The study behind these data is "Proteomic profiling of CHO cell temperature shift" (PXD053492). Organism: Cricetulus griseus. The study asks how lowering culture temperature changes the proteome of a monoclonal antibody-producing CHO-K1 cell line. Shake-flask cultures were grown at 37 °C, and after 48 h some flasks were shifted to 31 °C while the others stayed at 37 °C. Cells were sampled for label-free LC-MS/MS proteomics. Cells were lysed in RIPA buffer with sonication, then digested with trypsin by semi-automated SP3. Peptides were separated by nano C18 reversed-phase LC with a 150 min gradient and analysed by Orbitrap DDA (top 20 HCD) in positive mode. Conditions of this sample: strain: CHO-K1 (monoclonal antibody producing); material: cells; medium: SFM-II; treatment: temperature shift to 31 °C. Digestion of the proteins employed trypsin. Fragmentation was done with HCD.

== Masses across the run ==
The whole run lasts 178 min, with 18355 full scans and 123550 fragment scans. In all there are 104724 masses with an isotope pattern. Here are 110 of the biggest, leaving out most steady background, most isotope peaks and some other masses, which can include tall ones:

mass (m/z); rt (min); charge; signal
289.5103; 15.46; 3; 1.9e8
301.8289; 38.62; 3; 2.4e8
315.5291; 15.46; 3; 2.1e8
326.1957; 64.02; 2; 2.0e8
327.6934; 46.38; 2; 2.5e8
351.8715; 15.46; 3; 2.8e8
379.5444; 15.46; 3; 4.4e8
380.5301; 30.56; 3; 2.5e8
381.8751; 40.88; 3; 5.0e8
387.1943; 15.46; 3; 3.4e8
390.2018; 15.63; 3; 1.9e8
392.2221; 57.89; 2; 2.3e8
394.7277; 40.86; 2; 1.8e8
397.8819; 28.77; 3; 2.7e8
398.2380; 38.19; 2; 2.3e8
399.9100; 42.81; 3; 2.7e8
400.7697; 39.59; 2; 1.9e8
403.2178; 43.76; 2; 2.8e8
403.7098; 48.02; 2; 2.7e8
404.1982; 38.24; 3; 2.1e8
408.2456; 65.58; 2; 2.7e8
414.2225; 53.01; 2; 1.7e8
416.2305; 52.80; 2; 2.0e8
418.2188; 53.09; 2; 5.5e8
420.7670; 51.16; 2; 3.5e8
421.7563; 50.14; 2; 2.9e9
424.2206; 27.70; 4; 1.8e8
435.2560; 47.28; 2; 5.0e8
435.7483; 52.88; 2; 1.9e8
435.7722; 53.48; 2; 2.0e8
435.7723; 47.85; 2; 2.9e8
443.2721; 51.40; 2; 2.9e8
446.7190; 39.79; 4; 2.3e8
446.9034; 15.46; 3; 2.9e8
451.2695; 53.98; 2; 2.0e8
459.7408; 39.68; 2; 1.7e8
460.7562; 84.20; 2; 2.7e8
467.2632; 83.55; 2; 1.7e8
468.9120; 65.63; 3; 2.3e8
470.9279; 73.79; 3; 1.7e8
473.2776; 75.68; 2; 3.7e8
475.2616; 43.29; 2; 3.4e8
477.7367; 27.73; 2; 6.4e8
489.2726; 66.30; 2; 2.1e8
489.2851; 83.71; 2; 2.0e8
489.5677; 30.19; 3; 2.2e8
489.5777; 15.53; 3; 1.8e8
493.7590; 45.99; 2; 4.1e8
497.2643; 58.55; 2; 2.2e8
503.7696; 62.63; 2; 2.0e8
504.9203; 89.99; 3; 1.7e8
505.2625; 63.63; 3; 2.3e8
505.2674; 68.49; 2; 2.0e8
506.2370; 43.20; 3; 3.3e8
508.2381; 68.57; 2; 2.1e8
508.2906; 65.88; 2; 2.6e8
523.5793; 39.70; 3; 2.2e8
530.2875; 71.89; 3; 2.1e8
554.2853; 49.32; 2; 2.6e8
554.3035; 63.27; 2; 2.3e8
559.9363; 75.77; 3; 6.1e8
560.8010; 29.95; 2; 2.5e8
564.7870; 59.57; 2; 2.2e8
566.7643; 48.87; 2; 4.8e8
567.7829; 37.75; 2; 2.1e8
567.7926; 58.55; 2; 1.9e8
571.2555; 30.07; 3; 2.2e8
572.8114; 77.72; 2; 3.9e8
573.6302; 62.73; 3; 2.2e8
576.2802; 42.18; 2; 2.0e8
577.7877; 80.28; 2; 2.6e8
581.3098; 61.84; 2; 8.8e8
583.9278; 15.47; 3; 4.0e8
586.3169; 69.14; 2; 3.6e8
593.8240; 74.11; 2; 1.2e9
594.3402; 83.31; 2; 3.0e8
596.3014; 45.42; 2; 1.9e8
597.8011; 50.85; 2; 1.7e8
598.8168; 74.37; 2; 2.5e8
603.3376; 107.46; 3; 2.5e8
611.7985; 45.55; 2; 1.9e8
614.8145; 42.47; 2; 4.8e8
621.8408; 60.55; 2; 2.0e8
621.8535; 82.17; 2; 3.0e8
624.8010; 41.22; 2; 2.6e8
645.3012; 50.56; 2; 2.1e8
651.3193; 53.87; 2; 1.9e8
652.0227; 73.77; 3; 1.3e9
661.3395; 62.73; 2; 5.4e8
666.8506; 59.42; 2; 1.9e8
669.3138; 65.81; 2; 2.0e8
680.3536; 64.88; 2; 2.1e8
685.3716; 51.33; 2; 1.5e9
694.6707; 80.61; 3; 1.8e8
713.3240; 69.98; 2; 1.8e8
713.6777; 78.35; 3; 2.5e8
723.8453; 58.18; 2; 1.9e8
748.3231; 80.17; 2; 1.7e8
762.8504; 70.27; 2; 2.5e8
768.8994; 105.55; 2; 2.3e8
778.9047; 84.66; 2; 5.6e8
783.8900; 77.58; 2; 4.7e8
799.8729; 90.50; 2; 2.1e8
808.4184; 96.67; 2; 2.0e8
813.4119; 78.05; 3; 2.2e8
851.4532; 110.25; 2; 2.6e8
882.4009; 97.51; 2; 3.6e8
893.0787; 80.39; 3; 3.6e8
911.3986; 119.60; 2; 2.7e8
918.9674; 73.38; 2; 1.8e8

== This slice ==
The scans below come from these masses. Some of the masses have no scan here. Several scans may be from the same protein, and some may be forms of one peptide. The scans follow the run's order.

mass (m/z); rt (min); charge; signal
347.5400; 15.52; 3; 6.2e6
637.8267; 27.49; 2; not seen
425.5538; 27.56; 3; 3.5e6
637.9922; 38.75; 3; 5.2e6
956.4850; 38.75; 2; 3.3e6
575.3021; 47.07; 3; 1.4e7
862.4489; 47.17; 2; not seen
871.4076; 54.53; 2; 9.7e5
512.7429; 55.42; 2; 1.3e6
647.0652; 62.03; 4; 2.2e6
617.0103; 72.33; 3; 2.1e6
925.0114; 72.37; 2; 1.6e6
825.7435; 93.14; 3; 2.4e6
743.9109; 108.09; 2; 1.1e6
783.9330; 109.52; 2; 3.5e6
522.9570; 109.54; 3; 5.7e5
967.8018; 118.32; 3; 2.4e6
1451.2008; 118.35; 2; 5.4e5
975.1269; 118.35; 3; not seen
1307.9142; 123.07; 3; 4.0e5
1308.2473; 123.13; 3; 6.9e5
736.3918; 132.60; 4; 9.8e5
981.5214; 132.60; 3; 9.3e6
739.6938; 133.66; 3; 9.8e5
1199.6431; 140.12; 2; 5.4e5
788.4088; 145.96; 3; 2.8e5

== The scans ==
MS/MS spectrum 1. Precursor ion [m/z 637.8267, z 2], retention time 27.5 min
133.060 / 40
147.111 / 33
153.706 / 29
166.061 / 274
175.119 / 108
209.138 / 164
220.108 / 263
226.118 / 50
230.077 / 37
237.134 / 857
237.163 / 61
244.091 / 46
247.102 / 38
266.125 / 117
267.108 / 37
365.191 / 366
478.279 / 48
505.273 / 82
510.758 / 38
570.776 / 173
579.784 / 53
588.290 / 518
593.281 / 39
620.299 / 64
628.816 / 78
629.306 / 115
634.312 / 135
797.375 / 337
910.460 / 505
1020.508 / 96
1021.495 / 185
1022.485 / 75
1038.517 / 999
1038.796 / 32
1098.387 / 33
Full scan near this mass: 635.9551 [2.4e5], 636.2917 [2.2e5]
Peaks accounted for:
m/z 175.119: y1
m/z 209.138: a2
m/z 237.134: b2
m/z 266.125: int. HQ
m/z 365.191: b3
m/z 478.279: b4
m/z 505.273: y4
m/z 510.758: y8-H2O++
m/z 579.784: y9-NH3++
m/z 588.290: y9++
m/z 628.816: parent-H2O++
m/z 629.306: parent-NH3++
m/z 634.312: y5
m/z 797.375: y6
m/z 910.460: y7
m/z 1020.508: y8-H2O
m/z 1021.495: y8-NH3
m/z 1038.517: y8
Best match: VHQLYETTQR [almost certain]

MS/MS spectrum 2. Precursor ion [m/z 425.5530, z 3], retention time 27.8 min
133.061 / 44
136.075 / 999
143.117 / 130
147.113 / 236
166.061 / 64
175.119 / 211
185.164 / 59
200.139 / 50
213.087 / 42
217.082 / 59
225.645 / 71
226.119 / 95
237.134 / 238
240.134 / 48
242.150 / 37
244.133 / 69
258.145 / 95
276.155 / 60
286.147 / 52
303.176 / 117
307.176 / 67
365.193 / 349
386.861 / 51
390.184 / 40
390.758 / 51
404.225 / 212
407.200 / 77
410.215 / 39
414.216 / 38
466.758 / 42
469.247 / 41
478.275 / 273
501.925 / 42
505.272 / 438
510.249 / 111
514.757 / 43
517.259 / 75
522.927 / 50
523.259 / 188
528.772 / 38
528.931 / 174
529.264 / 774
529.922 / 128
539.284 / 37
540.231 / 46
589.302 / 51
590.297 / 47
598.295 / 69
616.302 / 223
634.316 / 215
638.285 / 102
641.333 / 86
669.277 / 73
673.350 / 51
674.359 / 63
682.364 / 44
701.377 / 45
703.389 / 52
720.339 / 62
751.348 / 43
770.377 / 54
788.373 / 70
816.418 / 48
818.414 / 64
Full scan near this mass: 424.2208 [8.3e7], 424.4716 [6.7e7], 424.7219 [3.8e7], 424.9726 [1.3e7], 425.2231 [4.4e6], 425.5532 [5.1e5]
Same neutral mass as scan 1, in a different charge state and at about the same time. The peaks in common include that scan's b2, b3, b4, y1, y4 and y5.
Peaks accounted for:
m/z 136.075: imm(Y)
m/z 175.119: y1
m/z 237.134: b2
m/z 242.150: int. QL
m/z 244.133: y4-H2O++
m/z 286.147: y2-NH3
m/z 303.176: y2
m/z 365.193: b3
m/z 390.184: y6-H2O++
m/z 404.225: y3
m/z 478.275: b4
m/z 505.272: y4
m/z 616.302: y5-H2O
m/z 634.316: y5
m/z 641.333: b5
m/z 770.377: b6
Best match: VHQLYETTQR [almost certain]

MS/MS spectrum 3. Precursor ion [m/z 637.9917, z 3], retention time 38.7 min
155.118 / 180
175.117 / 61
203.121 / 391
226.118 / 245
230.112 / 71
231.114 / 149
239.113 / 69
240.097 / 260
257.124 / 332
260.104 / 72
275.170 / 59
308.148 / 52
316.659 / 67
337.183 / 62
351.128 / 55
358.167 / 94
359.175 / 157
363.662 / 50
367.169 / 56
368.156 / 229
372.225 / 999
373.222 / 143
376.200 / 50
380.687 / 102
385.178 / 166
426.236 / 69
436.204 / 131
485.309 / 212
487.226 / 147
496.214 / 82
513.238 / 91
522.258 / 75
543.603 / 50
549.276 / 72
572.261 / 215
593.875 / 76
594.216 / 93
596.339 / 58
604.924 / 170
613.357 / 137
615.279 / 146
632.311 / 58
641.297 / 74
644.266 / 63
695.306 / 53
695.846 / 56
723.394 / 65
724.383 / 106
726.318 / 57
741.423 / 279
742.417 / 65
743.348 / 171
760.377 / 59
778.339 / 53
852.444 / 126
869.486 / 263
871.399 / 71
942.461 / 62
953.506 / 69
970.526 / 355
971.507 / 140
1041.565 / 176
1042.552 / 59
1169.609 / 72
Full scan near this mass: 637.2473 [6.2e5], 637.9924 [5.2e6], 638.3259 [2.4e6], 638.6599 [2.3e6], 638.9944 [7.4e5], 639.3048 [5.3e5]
Peaks accounted for:
m/z 203.121: a2
m/z 226.118: int. PQ
m/z 230.112: int. TQ
m/z 231.114: b2
m/z 257.124: int. QQ
m/z 260.104: int. MQ
m/z 275.170: y2
m/z 359.175: b3
m/z 372.225: y3
m/z 385.178: int. QQQ
m/z 485.309: y4
m/z 487.226: b4
m/z 513.238: int. QQQQ
m/z 596.339: y5-NH3
m/z 613.357: y5
m/z 632.311: parent-NH3+++
m/z 726.318: b6-NH3
m/z 741.423: y6
m/z 743.348: b6
m/z 852.444: y7-NH3
m/z 869.486: y7
m/z 871.399: b7
m/z 942.461: b8
m/z 953.506: y8-NH3
m/z 970.526: y8
m/z 1041.565: y9
m/z 1169.609: y10
Best match: VMQQQQQATQQQLPQK [almost certain]

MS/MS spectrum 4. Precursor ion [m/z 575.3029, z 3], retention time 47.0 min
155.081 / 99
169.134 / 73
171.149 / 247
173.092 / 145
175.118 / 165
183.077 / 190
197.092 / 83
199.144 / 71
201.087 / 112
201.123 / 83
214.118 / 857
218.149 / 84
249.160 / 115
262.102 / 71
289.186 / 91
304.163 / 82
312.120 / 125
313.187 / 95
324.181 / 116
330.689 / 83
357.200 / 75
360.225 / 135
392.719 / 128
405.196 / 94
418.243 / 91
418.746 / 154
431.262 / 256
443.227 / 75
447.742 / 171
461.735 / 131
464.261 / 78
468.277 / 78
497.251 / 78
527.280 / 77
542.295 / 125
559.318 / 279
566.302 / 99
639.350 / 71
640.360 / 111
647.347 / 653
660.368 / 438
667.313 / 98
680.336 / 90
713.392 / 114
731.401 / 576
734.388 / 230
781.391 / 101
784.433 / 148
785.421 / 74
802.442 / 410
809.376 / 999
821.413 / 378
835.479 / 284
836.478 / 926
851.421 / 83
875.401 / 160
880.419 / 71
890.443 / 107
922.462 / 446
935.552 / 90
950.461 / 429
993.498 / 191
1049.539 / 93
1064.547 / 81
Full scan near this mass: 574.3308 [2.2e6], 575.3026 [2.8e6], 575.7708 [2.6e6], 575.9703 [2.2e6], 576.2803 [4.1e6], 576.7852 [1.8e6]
Peaks accounted for:
m/z 155.081: int. AT-H2O
m/z 173.092: int. AT
m/z 201.123: y2-NH3
m/z 214.118: int. AAA
m/z 218.149: y2
m/z 289.186: y3
m/z 330.689: y7++
m/z 357.200: y8-H2O++
m/z 360.225: y4
m/z 392.719: y9-H2O++
m/z 405.196: b8++
m/z 431.262: y5
m/z 461.735: b9++
m/z 464.261: b5
m/z 497.251: b10++
m/z 542.295: y6-NH3
m/z 559.318: y6
m/z 660.368: y7
m/z 680.336: b7
m/z 713.392: y8-H2O
m/z 731.401: y8
m/z 784.433: y9-H2O
m/z 785.421: y9-NH3
m/z 802.442: y9
m/z 809.376: b8
m/z 922.462: b9
m/z 993.498: b10
m/z 1064.547: b11
Best match: AALAHSEEIAATQAAAAK [almost certain]

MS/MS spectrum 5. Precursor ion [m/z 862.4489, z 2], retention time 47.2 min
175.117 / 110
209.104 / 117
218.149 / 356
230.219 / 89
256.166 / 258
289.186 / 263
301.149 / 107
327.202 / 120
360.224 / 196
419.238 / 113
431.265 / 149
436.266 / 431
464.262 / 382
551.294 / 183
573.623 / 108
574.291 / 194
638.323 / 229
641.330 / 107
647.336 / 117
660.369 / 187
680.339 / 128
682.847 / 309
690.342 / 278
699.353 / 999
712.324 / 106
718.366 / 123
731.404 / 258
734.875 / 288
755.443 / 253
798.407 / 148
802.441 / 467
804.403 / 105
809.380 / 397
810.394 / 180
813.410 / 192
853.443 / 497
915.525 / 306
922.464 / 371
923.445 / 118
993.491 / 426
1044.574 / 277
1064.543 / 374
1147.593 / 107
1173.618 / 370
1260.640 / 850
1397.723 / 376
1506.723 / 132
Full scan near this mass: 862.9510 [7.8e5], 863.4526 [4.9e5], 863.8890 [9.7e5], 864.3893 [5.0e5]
Same neutral mass as scan 4, at another charge and at about the same time. Shared peaks include that scan's b11, y2, y3, y4, y5, y7, y8 and y9.
Peaks accounted for:
m/z 209.104: int. AH
m/z 218.149: y2
m/z 256.166: b3
m/z 289.186: y3
m/z 301.149: int. ATQ
m/z 327.202: b4
m/z 360.224: y4
m/z 431.265: y5
m/z 436.266: a5
m/z 464.262: b5
m/z 551.294: b6
m/z 574.291: b12-H2O++
m/z 638.323: b13-H2O++
m/z 647.336: b13++
m/z 660.369: y7
m/z 680.339: b7
m/z 682.847: b14++
m/z 690.342: y14-H2O++
m/z 699.353: y14++
m/z 718.366: b15++
m/z 731.404: y8
m/z 734.875: y15++
m/z 802.441: y9
m/z 809.380: b8
m/z 853.443: parent-H2O++
m/z 915.525: y10
m/z 922.464: b9
m/z 993.491: b10
m/z 1044.574: y11
m/z 1064.543: b11
m/z 1147.593: b12-H2O
m/z 1173.618: y12
m/z 1260.640: y13
m/z 1397.723: y14
Best match: AALAHSEEIAATQAAAAK [almost certain]

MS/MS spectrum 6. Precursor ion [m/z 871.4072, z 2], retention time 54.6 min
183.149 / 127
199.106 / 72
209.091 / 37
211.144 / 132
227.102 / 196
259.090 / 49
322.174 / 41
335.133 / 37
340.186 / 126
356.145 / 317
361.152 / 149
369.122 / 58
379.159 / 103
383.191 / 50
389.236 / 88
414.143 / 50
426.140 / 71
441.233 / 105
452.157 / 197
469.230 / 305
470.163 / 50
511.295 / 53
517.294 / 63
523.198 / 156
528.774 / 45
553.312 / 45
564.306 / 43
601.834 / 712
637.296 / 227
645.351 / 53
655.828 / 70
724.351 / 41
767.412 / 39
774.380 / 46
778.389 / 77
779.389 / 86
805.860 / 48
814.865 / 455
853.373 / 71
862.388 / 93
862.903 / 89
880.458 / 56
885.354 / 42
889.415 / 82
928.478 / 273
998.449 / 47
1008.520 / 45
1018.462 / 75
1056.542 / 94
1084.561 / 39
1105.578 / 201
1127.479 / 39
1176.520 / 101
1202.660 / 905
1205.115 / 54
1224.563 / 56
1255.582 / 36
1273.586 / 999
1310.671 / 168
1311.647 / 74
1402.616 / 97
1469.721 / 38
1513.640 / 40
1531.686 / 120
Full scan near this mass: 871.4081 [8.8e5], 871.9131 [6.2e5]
Peaks accounted for:
m/z 183.149: a2
m/z 199.106: int. PE-CO
m/z 209.091: int. PE-H2O
m/z 211.144: b2
m/z 227.102: int. PE
m/z 259.090: int. EE
m/z 322.174: b3-H2O
m/z 340.186: b3
m/z 356.145: int. PEE
m/z 389.236: y3
m/z 441.233: a4
m/z 469.230: b4
m/z 517.294: y4
m/z 637.296: y11++
m/z 645.351: y5
m/z 724.351: b7
m/z 774.380: y6
m/z 805.860: y14-H2O++
m/z 814.865: y14++
m/z 853.373: b8
m/z 862.388: parent-H2O++
m/z 862.903: parent-NH3++
m/z 889.415: y7
m/z 1018.462: y8
m/z 1176.520: y10
m/z 1255.582: y11-H2O
m/z 1273.586: y11
m/z 1402.616: y12
m/z 1513.640: y13-H2O
m/z 1531.686: y13
Best match: LPEEPASEDEQQLEK [almost certain]

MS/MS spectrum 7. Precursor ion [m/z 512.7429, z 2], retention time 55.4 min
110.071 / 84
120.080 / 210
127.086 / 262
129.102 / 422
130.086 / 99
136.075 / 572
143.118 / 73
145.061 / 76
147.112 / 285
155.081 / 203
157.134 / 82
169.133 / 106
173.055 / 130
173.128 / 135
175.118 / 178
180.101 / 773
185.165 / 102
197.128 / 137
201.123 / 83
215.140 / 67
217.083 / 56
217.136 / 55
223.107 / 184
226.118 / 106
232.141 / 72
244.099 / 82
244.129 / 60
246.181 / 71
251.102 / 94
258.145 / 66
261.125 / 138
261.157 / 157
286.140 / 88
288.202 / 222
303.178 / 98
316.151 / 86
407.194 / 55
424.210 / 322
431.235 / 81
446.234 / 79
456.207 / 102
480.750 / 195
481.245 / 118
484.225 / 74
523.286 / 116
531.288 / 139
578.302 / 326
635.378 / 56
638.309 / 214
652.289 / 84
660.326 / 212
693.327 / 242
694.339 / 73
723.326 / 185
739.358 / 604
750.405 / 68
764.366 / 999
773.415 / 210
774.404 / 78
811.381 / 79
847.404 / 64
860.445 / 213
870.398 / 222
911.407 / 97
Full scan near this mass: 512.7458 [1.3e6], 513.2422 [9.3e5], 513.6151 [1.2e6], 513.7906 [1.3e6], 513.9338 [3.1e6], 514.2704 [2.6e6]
Peaks accounted for:
m/z 120.080: imm(F)
m/z 175.118: y1
m/z 197.128: b2-CH4SO
m/z 232.141: y2
m/z 261.125: b2
m/z 303.178: y3
m/z 431.235: y4
m/z 456.207: y8++
m/z 480.750: parent-CH4SO++
m/z 578.302: y5
m/z 693.327: y6
m/z 764.366: y7
m/z 847.404: y8-CH4SO
m/z 911.407: y8
Best match: LM[+15.9949]ADFQAGR [highly likely]
Probably mixed in: DGLTDVYNK [z=2] - y1 147.112, b2 173.055, y2 261.157, b3 286.140, y4 523.286, y5 638.309, y6 739.358

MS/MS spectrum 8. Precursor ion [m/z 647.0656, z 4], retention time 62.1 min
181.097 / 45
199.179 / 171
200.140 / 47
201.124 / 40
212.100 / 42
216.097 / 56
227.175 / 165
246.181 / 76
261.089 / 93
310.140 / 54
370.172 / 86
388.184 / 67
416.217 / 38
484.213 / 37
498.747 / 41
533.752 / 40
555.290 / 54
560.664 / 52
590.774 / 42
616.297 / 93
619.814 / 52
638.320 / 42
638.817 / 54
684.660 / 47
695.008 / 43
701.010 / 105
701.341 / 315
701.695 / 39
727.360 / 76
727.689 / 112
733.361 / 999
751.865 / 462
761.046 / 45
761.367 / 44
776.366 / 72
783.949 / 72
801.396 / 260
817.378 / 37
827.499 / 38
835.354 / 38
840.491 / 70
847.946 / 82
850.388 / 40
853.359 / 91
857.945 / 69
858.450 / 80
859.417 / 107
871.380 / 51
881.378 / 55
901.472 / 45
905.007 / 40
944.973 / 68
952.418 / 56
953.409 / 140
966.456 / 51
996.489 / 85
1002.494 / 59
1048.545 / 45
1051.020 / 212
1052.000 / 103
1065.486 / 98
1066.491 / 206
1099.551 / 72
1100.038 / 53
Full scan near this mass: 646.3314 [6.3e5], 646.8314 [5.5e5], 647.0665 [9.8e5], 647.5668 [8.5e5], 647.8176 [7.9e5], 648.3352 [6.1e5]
Peaks accounted for:
m/z 201.124: int. SL
m/z 212.100: b3-H2O
m/z 216.097: int. TGG
m/z 310.140: int. PPD
m/z 370.172: b5-H2O
m/z 388.184: b5
m/z 498.747: y8++
m/z 555.290: y9++
m/z 616.297: y5
m/z 619.814: y10++
m/z 701.010: y18+++
m/z 701.341: y11++
m/z 733.361: y19+++
m/z 751.865: y12++
m/z 801.396: y13++
m/z 853.359: b10-H2O
m/z 857.945: y14++
m/z 858.450: y14++ isotope
m/z 859.417: y7
m/z 871.380: b10
m/z 901.472: y15++
m/z 944.973: y16++
m/z 966.456: b11-H2O
m/z 996.489: y8
m/z 1002.494: y17++
m/z 1051.020: y18++
m/z 1099.551: y19++
Best match: ATGGTPPDSSLVTYELHSRPEQDK [almost certain]

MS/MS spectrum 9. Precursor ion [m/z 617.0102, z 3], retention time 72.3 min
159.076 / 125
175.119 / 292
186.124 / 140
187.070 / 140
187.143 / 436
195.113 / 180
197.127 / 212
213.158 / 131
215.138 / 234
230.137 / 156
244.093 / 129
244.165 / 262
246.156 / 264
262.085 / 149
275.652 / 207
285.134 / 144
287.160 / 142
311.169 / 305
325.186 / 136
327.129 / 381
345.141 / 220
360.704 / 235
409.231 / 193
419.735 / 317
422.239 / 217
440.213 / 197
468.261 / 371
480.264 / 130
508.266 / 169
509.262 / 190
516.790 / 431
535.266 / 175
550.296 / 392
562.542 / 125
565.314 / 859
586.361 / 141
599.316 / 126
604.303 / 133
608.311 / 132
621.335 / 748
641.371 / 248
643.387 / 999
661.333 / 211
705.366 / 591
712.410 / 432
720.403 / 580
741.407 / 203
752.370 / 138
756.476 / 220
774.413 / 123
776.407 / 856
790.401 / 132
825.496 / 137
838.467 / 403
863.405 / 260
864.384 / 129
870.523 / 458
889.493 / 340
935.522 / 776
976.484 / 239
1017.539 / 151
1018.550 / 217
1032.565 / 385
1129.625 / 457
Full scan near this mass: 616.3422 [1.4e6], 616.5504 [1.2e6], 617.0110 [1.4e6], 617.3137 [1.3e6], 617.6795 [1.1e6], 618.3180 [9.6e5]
Peaks accounted for:
m/z 244.165: y2
m/z 325.186: int. PVQ
m/z 419.735: y8++
m/z 422.239: b5
m/z 468.261: y9++
m/z 516.790: y10++
m/z 550.296: b6
m/z 565.314: y11++
m/z 604.303: b7-NH3
m/z 621.335: b7
m/z 641.371: y13-H2O++
m/z 720.403: b8
m/z 741.407: y7
m/z 838.467: y8
m/z 935.522: y9
m/z 1032.565: y10
m/z 1129.625: y11
Best match: PAGPVQAVPPPPPVATEPK [almost certain]

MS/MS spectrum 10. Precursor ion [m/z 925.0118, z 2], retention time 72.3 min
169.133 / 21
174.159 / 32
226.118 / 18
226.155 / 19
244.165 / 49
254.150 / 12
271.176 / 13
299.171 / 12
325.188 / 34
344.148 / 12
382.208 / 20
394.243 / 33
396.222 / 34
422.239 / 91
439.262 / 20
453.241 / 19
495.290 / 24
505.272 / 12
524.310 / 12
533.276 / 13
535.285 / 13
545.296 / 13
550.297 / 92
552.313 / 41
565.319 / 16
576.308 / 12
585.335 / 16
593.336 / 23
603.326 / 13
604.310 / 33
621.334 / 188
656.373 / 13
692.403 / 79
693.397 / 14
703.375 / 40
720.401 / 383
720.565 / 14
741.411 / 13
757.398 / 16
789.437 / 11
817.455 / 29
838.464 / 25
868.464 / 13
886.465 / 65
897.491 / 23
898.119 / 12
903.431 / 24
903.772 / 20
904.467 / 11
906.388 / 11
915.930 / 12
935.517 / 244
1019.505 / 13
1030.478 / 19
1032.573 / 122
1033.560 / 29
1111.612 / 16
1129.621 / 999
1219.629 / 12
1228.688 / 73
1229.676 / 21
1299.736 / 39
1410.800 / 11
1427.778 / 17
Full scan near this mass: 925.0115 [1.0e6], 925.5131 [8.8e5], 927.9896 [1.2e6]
Same neutral mass as scan 9, at another charge and at about the same time. Recurring here: scan 9's b8, y2, y7, y8, y9, y10, y11 and y11++.
Peaks accounted for:
m/z 226.118: b3
m/z 226.155: y2-H2O
m/z 244.165: y2
m/z 254.150: int. GPV
m/z 299.171: int. VQA
m/z 325.188: int. PVQ
m/z 382.208: int. GPVQ
m/z 394.243: a5
m/z 396.222: int. PVQA
m/z 422.239: b5
m/z 495.290: int. PVQAV
m/z 533.276: b6-NH3
m/z 545.296: y5
m/z 550.297: b6
m/z 565.319: y11++
m/z 585.335: int. PPPPPV
m/z 593.336: a7
m/z 603.326: b7-H2O
m/z 604.310: b7-NH3
m/z 621.334: b7
m/z 692.403: a8
m/z 703.375: b8-NH3
m/z 720.401: b8
m/z 741.411: y7
m/z 817.455: b9
m/z 838.464: y8
m/z 935.517: y9
m/z 1032.573: y10
m/z 1111.612: y11-H2O
m/z 1129.621: y11
m/z 1228.688: y12
m/z 1299.736: y13
m/z 1427.778: y14
Best match: PAGPVQAVPPPPPVATEPK [almost certain]

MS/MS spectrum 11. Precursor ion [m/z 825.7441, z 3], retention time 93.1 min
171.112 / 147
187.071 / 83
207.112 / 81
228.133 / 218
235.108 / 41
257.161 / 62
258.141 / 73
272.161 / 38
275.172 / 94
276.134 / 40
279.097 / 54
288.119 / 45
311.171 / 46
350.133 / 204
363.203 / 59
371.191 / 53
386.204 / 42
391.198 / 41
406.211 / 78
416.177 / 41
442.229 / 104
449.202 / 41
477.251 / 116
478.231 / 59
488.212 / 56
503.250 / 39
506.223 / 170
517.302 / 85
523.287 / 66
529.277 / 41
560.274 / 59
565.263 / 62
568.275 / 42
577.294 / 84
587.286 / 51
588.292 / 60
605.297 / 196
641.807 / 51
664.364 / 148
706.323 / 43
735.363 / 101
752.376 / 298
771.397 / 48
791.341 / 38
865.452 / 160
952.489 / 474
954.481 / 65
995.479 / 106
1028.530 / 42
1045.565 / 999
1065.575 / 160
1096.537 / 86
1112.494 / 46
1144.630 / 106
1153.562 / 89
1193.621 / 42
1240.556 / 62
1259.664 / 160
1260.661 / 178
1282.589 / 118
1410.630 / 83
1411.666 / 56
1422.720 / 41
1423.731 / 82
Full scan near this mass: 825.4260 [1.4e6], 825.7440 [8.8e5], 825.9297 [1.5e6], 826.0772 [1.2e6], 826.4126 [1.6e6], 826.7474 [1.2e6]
Peaks accounted for:
m/z 171.112: b2
m/z 257.161: y2-H2O
m/z 258.141: y2-NH3
m/z 272.161: b3
m/z 275.172: y2
m/z 288.119: int. TGE
m/z 311.171: b4-H2O
m/z 371.191: int. EQI
m/z 406.211: y3
m/z 416.177: int. TGEQ
m/z 477.251: y4
m/z 568.275: b11-H2O++
m/z 588.292: y5-NH3
m/z 605.297: y5
m/z 641.807: b12++
m/z 735.363: b7
m/z 752.376: y6
m/z 865.452: y7
m/z 952.489: y8
m/z 995.479: b9
m/z 1065.575: y9
m/z 1096.537: b10
m/z 1153.562: b11
m/z 1193.621: y10
m/z 1282.589: b12
m/z 1410.630: b13
Best match: AVTGYKDPYTGEQISLFQAMQK [almost certain]
Probably mixed in: GVAYDVPNAVFLEQK [z=2] - b3 228.133, b4 391.198, b5 506.223, y5 664.364, y9 1045.565, y10 1144.630, y11 1259.664, y12 1422.720

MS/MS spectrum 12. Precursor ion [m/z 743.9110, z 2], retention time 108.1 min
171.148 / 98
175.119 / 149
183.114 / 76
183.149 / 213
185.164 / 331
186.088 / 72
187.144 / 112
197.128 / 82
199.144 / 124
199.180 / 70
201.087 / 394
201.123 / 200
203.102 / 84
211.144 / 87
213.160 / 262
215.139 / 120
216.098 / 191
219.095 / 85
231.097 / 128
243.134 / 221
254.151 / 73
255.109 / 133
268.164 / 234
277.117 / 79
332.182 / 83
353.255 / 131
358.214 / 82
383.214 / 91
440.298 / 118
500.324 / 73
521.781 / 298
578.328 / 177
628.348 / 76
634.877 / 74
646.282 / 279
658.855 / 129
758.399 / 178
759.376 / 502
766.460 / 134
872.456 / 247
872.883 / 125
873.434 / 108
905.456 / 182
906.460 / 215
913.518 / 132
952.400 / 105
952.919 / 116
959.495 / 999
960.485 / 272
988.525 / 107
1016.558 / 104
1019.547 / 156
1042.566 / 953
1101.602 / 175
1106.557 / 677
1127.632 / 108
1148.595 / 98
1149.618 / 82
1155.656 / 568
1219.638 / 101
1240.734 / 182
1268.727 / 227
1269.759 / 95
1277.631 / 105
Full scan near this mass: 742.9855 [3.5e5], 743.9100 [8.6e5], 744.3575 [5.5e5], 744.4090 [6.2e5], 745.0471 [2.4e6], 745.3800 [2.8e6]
Peaks accounted for:
m/z 201.087: y2-H2O
m/z 219.095: y2
m/z 332.182: y3
m/z 440.298: b4
m/z 521.781: b10++
m/z 578.328: b11++
m/z 634.877: b12++
m/z 658.855: y12++
m/z 766.460: b8
m/z 913.518: b9
m/z 1042.566: b10
m/z 1155.656: b11
m/z 1240.734: a12
m/z 1268.727: b12
Best match: GIIRPGTAFELLEA [almost certain]

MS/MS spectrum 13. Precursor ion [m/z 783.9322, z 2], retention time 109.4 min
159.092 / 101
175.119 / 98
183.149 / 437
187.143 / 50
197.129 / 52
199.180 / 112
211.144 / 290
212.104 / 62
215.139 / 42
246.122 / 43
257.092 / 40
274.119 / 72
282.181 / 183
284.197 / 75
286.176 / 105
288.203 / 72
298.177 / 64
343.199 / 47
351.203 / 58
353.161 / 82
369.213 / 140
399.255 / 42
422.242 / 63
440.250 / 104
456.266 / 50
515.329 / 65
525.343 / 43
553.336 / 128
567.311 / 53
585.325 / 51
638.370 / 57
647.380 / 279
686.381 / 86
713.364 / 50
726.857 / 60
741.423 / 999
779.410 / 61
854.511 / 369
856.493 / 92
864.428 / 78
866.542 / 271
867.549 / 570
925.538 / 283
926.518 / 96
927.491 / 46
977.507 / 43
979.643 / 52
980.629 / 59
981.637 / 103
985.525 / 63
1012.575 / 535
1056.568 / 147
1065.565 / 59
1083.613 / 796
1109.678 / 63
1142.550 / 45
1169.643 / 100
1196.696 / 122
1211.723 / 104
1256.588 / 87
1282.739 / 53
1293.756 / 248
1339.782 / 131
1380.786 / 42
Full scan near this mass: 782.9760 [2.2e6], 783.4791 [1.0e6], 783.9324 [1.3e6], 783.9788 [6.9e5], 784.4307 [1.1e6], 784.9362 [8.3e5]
Peaks accounted for:
m/z 159.092: imm(W)
m/z 175.119: y1
m/z 183.149: int. PI-CO
m/z 211.144: int. PI
m/z 246.122: a2
m/z 274.119: b2
m/z 282.181: int. PIA
m/z 298.177: int. SPI
m/z 343.199: int. IASA
m/z 353.161: b3-H2O
m/z 369.213: int. SPIA
m/z 440.250: int. PIASA
m/z 515.329: y4
m/z 553.336: int. PIASAL
m/z 567.311: int. PELVQ
m/z 638.370: y12-H2O++
m/z 647.380: y12++
m/z 713.364: b7
m/z 741.423: y6
m/z 854.511: y7
m/z 925.538: y8
m/z 1012.575: y9
m/z 1083.613: y10
m/z 1196.696: y11
m/z 1293.756: y12
m/z 1380.786: y13
Best match: WSPIASALPELVQR [almost certain]
Probably mixed in: TIAIIAEGIPEALTR [z=2] - b2 215.139, b3 286.176, y6 686.381, y9 985.525, y10 1056.568, y11 1169.643, y12 1282.739

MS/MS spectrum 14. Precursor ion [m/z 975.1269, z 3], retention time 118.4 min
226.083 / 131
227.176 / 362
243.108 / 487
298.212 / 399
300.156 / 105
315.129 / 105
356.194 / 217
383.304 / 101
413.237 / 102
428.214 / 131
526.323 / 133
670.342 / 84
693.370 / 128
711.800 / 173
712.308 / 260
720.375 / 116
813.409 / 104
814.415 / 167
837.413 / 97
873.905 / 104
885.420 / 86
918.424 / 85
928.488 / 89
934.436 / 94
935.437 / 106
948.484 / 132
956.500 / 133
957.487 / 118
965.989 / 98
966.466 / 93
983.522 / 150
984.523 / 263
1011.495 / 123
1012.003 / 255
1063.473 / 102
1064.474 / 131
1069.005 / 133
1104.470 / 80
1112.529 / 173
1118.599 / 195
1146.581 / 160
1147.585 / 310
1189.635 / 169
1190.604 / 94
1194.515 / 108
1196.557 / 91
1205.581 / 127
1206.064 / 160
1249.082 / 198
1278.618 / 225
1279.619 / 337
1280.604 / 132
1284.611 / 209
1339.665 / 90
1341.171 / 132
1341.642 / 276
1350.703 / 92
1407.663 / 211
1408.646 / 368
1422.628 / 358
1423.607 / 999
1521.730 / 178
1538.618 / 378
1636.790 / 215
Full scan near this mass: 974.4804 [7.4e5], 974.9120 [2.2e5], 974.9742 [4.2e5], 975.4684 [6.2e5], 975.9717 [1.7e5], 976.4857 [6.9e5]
Peaks accounted for:
m/z 226.083: b2-NH3
m/z 243.108: b2
m/z 356.194: b3
m/z 693.370: y13++
m/z 720.375: y6
m/z 948.484: y8
m/z 1011.495: y19++
m/z 1012.003: y19++ isotope
m/z 1069.005: y20++
m/z 1112.529: y21++
m/z 1118.599: y10
m/z 1189.635: y11
m/z 1196.557: y22-H2O++
m/z 1205.581: y22++
m/z 1249.082: y23++
m/z 1284.611: y24++
m/z 1341.171: y25++
m/z 1538.618: b14
Best match: NQLASWSDPTEETGPVAGILDTETLEK with a sodium ion in place of a proton (+21.982 Da); the site is not settled [about even]

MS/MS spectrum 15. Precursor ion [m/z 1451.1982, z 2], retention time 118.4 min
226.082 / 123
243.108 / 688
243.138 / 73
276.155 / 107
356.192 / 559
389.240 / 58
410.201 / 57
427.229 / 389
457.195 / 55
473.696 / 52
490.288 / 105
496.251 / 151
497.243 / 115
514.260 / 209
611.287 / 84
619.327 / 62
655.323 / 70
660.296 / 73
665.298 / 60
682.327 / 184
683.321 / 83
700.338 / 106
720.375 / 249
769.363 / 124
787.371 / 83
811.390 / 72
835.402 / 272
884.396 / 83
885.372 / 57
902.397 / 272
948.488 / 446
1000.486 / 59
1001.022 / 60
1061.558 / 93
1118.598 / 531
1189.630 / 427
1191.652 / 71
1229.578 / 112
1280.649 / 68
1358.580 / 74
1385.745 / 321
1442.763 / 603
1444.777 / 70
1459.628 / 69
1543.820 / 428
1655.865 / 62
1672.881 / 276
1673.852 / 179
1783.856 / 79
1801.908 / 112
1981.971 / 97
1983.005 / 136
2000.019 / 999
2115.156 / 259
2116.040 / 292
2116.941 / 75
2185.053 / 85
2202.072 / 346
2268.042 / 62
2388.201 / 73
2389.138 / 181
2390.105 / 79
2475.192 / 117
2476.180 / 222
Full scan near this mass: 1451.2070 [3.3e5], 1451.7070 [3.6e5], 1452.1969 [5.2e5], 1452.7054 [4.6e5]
Peaks accounted for:
m/z 226.082: b2-NH3
m/z 243.108: b2
m/z 276.155: y2
m/z 356.192: b3
m/z 389.240: y3
m/z 410.201: b4-NH3
m/z 427.229: b4
m/z 457.195: int. PTEE
m/z 490.288: y4
m/z 496.251: b5-H2O
m/z 514.260: b5
m/z 619.327: y5
m/z 682.327: b6-H2O
m/z 683.321: b6-NH3
m/z 700.338: b6
m/z 720.375: y6
m/z 769.363: b7-H2O
m/z 787.371: b7
m/z 835.402: y7
m/z 884.396: b8-H2O
m/z 885.372: b8-NH3
m/z 902.397: b8
m/z 948.488: y8
m/z 1061.558: y9
m/z 1118.598: y10
m/z 1189.630: y11
m/z 1229.578: y23-NH3++
m/z 1358.580: b12
m/z 1385.745: y13
m/z 1442.763: y14
m/z 1459.628: b13
m/z 1543.820: y15
m/z 1672.881: y16
m/z 1801.908: y17
m/z 1981.971: y19-H2O
m/z 1983.005: y19-NH3
m/z 2000.019: y19
m/z 2185.053: y21-NH3
m/z 2202.072: y21
m/z 2475.192: y23
m/z 2476.180: y23 isotope
Best match: NQLASWSDPTEETGPVAGILDTETLEK [almost certain]

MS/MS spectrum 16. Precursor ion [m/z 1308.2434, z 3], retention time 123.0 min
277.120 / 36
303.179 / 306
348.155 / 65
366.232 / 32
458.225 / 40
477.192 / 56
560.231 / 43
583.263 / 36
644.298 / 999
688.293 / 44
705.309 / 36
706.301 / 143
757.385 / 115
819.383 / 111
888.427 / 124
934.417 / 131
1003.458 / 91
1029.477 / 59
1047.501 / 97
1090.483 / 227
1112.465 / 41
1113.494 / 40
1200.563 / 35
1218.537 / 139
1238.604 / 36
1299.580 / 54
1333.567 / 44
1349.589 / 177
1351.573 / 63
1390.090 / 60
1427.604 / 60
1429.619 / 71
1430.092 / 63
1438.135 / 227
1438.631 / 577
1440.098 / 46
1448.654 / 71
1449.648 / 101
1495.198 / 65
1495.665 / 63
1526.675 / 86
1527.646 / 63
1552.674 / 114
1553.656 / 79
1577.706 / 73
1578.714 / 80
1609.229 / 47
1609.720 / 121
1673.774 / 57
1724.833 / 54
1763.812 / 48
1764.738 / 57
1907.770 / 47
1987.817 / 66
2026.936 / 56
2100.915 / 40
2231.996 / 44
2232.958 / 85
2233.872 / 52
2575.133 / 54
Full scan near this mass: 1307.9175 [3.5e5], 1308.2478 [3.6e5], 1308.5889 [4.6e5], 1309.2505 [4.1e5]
Peaks accounted for: nothing assigned
Best match: unassigned

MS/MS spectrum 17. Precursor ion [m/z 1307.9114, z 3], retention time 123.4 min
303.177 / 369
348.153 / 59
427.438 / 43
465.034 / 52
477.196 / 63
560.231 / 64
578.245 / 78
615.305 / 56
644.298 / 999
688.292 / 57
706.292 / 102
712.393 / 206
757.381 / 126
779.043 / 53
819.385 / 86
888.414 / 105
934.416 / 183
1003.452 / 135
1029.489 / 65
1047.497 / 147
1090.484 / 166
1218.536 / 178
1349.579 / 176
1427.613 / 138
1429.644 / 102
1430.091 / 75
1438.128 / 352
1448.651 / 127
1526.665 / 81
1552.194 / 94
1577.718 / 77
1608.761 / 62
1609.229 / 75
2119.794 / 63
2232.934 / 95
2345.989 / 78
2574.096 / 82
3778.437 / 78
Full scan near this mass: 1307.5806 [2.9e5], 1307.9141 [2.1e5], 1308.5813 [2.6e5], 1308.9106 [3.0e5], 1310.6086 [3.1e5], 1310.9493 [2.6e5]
Peaks accounted for:
m/z 303.177: y2
m/z 348.153: b3
m/z 477.196: b4
m/z 560.231: b5-H2O
m/z 578.245: b5
m/z 644.298: y5
m/z 688.292: b6-H2O
m/z 706.292: b6
m/z 757.381: y6
m/z 819.385: b7
m/z 888.414: y7
m/z 934.416: b8
m/z 1003.452: y8
m/z 1029.489: b9-H2O
m/z 1047.497: b9
m/z 1090.484: y9
m/z 1218.536: y10
m/z 1349.579: y11
m/z 1438.128: y27++
m/z 1448.651: y12
m/z 1552.194: y29++
Best match: AFEETQIDIPGGGSHGGSSMSLWEVMQSDMIPEDQR [highly likely]

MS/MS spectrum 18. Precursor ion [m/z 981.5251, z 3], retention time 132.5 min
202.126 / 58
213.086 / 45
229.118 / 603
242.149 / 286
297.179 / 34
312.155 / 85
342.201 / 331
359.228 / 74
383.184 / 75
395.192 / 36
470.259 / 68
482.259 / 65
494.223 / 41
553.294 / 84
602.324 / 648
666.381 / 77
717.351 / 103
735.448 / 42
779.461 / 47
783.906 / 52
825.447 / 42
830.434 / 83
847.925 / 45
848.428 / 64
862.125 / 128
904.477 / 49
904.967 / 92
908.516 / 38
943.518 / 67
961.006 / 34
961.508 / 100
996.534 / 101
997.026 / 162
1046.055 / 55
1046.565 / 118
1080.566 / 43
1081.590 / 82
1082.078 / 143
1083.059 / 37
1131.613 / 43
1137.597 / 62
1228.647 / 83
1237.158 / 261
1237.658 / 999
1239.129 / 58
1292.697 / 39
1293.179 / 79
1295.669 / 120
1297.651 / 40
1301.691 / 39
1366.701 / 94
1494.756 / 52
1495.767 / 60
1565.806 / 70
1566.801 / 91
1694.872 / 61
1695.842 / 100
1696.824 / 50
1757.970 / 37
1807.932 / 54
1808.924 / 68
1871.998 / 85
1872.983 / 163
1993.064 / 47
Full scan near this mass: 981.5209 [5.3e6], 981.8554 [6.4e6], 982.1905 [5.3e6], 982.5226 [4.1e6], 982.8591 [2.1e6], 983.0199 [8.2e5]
Peaks accounted for:
m/z 213.086: int. PD
m/z 229.118: b2
m/z 242.149: int. LQ
m/z 312.155: int. PDV
m/z 342.201: b3
m/z 470.259: b4
m/z 482.259: int. PDVAV
m/z 553.294: int. PDVAVA
m/z 602.324: y6
m/z 717.351: y7
m/z 830.434: y8
m/z 847.925: y17++
m/z 848.428: y17++ isotope
m/z 904.477: y18++
m/z 943.518: y9
m/z 961.006: y19++
m/z 996.534: y20++
m/z 1046.055: y21++
m/z 1046.565: y21++ isotope
m/z 1080.566: y10
m/z 1081.590: y22++
m/z 1137.597: y11
m/z 1228.647: y25-NH3++
m/z 1237.158: y25++
m/z 1295.669: y13
m/z 1366.701: y14
m/z 1494.756: y15
m/z 1495.767: y15 isotope
m/z 1565.806: y16
m/z 1566.801: y16 isotope
m/z 1807.932: y18
m/z 1808.924: y18 isotope
Best match: DLLQPDVAVALLEAQAGTGHIIDPATSAR [almost certain]

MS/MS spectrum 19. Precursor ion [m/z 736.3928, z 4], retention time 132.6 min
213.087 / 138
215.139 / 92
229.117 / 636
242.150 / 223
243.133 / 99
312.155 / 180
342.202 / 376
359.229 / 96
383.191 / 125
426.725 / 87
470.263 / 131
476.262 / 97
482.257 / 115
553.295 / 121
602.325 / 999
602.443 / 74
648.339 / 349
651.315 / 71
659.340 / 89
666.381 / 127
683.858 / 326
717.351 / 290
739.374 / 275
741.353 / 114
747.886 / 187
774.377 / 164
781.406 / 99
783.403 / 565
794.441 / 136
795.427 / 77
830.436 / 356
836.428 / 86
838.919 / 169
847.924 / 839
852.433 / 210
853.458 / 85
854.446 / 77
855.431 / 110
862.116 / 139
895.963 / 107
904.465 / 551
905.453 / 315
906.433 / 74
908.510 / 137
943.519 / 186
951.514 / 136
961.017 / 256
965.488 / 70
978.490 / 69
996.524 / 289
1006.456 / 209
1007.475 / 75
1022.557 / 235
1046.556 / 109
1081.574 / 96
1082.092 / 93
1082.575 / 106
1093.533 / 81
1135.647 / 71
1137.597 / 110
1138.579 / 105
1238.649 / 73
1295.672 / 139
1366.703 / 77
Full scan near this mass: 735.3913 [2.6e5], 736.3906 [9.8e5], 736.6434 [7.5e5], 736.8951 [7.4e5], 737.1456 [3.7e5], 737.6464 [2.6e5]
The same neutral mass as scan 18, at another charge and at about the same time. Shared peaks include that scan's y11, y13, y14, y17++, y18++, y19++, y20++ and y22++.
Peaks accounted for:
m/z 213.087: int. PD
m/z 215.139: int. LE-CO
m/z 229.117: b2
m/z 242.150: int. LQ
m/z 243.133: int. LE
m/z 312.155: int. PDV
m/z 342.202: b3
m/z 383.191: int. PDVA
m/z 470.263: b4
m/z 482.257: int. PDVAV
m/z 553.295: int. PDVAVA
m/z 602.325: y6
m/z 648.339: y13++
m/z 683.858: y14++
m/z 717.351: y7
m/z 739.374: y15-NH3++
m/z 747.886: y15++
m/z 781.406: b7
m/z 783.403: y16++
m/z 830.436: y8
m/z 838.919: y17-H2O++
m/z 847.924: y17++
m/z 895.963: y18-NH3++
m/z 904.465: y18++
m/z 943.519: y9
m/z 951.514: b9
m/z 961.017: y19++
m/z 996.524: y20++
m/z 1022.557: b10
m/z 1081.574: y22++
m/z 1135.647: b11
m/z 1137.597: y11
m/z 1238.649: y12
m/z 1295.672: y13
m/z 1366.703: y14
Best match: DLLQPDVAVALLEAQAGTGHIIDPATSAR [almost certain]

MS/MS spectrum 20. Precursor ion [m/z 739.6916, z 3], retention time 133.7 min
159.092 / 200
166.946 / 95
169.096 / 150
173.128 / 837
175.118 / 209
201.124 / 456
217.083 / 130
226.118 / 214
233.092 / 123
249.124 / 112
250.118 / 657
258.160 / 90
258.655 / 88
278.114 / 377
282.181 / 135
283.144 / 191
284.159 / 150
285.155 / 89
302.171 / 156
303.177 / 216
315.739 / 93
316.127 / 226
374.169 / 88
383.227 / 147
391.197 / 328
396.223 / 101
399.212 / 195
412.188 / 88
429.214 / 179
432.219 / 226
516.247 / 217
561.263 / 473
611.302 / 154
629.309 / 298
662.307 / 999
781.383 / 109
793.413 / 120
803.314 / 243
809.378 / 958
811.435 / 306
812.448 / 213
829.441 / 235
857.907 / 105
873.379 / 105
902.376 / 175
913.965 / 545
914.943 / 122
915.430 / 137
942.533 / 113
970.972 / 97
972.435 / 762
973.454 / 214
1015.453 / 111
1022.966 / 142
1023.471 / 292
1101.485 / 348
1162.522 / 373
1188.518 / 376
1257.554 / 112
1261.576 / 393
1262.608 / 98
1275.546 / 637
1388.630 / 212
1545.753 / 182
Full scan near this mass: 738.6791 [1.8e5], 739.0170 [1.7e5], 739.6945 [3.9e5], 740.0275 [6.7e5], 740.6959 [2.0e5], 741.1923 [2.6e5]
Peaks accounted for:
m/z 159.092: imm(W)
m/z 173.128: a2
m/z 175.118: y1
m/z 201.124: b2
m/z 217.083: int. SE
m/z 249.124: int. FT
m/z 284.159: b3-H2O
m/z 302.171: b3
m/z 303.177: y2
m/z 316.127: int. WE
m/z 383.227: b4-H2O
m/z 412.188: int. YFT
m/z 429.214: int. WEL
m/z 432.219: y3
m/z 516.247: int. TVWE
m/z 561.263: y4
m/z 662.307: y5
m/z 809.378: y6
m/z 811.435: b7-H2O
m/z 829.441: b7
m/z 942.533: b8
m/z 972.435: y7
m/z 1101.485: y8
m/z 1188.518: y9
m/z 1275.546: y10
m/z 1388.630: y11
Best match: TVTVWELISSEYFTEEQR [almost certain]

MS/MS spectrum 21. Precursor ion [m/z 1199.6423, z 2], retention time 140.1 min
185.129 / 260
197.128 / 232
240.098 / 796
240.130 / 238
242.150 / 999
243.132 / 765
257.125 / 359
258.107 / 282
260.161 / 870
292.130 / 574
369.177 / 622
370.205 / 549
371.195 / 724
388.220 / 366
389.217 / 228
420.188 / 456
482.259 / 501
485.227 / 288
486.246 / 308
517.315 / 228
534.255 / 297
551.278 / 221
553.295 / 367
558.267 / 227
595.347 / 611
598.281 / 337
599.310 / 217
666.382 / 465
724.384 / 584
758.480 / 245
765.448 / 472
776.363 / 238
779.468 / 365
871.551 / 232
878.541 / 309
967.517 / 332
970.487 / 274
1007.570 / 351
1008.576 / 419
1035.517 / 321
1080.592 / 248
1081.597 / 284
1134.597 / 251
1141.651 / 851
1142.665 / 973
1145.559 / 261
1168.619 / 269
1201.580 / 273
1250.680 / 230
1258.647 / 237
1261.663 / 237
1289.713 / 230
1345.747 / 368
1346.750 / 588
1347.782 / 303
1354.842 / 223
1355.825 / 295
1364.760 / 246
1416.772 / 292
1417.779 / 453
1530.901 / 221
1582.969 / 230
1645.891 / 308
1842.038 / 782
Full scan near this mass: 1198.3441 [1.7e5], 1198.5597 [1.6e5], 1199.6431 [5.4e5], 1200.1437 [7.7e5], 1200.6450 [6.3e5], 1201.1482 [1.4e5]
Peaks accounted for:
m/z 185.129: b2
m/z 242.150: y2-H2O
m/z 243.132: y2-NH3
m/z 260.161: y2
m/z 369.177: int. PAAE
m/z 371.195: y3-NH3
m/z 388.220: y3
m/z 420.188: int. YQQ
m/z 482.259: int. PAAEL
m/z 534.255: y4-NH3
m/z 551.278: y4
m/z 595.347: int. PAAELL
m/z 765.448: b8
m/z 878.541: b9
m/z 1007.570: b10
m/z 1008.576: b10 isotope
m/z 1035.517: y8
m/z 1250.680: b13
m/z 1345.747: b14-H2O
m/z 1346.750: b14-H2O isotope
Best match: ALVPAAELLESGVINQELYQQL [highly likely]

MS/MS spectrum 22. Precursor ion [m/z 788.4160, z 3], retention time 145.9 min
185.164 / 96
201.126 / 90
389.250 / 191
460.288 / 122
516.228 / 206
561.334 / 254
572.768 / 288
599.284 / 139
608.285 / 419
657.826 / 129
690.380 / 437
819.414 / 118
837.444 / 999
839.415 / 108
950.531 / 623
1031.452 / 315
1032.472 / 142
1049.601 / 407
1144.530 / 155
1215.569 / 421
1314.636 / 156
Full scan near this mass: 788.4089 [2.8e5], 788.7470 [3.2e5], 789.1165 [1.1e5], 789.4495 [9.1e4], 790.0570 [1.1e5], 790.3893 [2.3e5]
Peaks accounted for: nothing assigned
Best match: not identified

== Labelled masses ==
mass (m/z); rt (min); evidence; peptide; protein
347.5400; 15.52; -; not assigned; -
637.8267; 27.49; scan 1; VHQLYETTQR; Dctn2
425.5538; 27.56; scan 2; VHQLYETTQR; Dctn2
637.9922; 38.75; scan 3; VMQQQQQATQQQLPQK; Sf3a1
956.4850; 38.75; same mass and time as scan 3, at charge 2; VMQQQQQATQQQLPQK; Sf3a1
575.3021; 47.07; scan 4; AALAHSEEIAATQAAAAK; Plectin (A0A8C2MMF7)
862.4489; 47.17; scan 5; AALAHSEEIAATQAAAAK; Plectin (A0A8C2MMF7)
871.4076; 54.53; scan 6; LPEEPASEDEQQLEK; Itsn1
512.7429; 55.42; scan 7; LM[+15.9949]ADFQAGR; Plectin (A0A8C2MMF7)
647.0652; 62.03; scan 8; ATGGTPPDSSLVTYELHSRPEQDK; Dctn2
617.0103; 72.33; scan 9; PAGPVQAVPPPPPVATEPK; Sf3a1
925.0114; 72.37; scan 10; PAGPVQAVPPPPPVATEPK; Sf3a1
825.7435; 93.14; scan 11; AVTGYKDPYTGEQISLFQAMQK; Plectin (A0A8C2MMF7)
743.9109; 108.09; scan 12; GIIRPGTAFELLEA; Plectin (A0A8C2MMF7)
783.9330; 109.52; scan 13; WSPIASALPELVQR; Dctn2
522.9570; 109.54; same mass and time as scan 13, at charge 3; WSPIASALPELVQR; Dctn2
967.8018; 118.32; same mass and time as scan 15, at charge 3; NQLASWSDPTEETGPVAGILDTETLEK; Plectin (A0A8C2MMF7)
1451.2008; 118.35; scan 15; NQLASWSDPTEETGPVAGILDTETLEK; Plectin (A0A8C2MMF7)
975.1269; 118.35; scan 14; NQLASWSDPTEETGPVAGILDTETLEK with a sodium ion in place of a proton (+21.982 Da) (unlocalised) (only a guess); Plectin (A0A8C2MMF7), if the peptide is right
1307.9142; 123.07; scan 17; AFEETQIDIPGGGSHGGSSMSLWEVMQSDMIPEDQR; Plectin (A0A8C2MMF7)
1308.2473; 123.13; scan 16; not assigned; -
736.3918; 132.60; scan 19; DLLQPDVAVALLEAQAGTGHIIDPATSAR; Plectin (A0A8C2MMF7)
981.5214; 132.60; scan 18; DLLQPDVAVALLEAQAGTGHIIDPATSAR; Plectin (A0A8C2MMF7)
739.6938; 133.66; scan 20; TVTVWELISSEYFTEEQR; Plectin (A0A8C2MMF7)
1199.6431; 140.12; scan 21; ALVPAAELLESGVINQELYQQL; Plectin (A0A8C2MMF7)
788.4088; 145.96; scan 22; not assigned; -

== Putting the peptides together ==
- Scans 1, 2, 8 and 13: 3 peptides of Dynactin subunit 2 (Dctn2, A0A9J7F1K3). These scans cover residues 197-220 and 312-335 of its 404 residues.
- Scans 3, 9 and 10: 2 peptides of Splicing factor 3A subunit 1 (Sf3a1, G3I142). These scans cover residues 2-20 and 116-131 of its 793 residues.
- Scans 4, 5, 7, 11, 12, 15, 17, 18, 19, 20 and 21: 9 peptides of Plectin (LOC113834516, A0A8C2MMF7). These scans cover residues 2752-2769, 2918-2939, 3124-3145, 3192-3220, 3395-3412, 3711-3746, 3749-3757, 4101-4114 and 4410-4436 of its 4692 residues. Scan 14 may belong here too.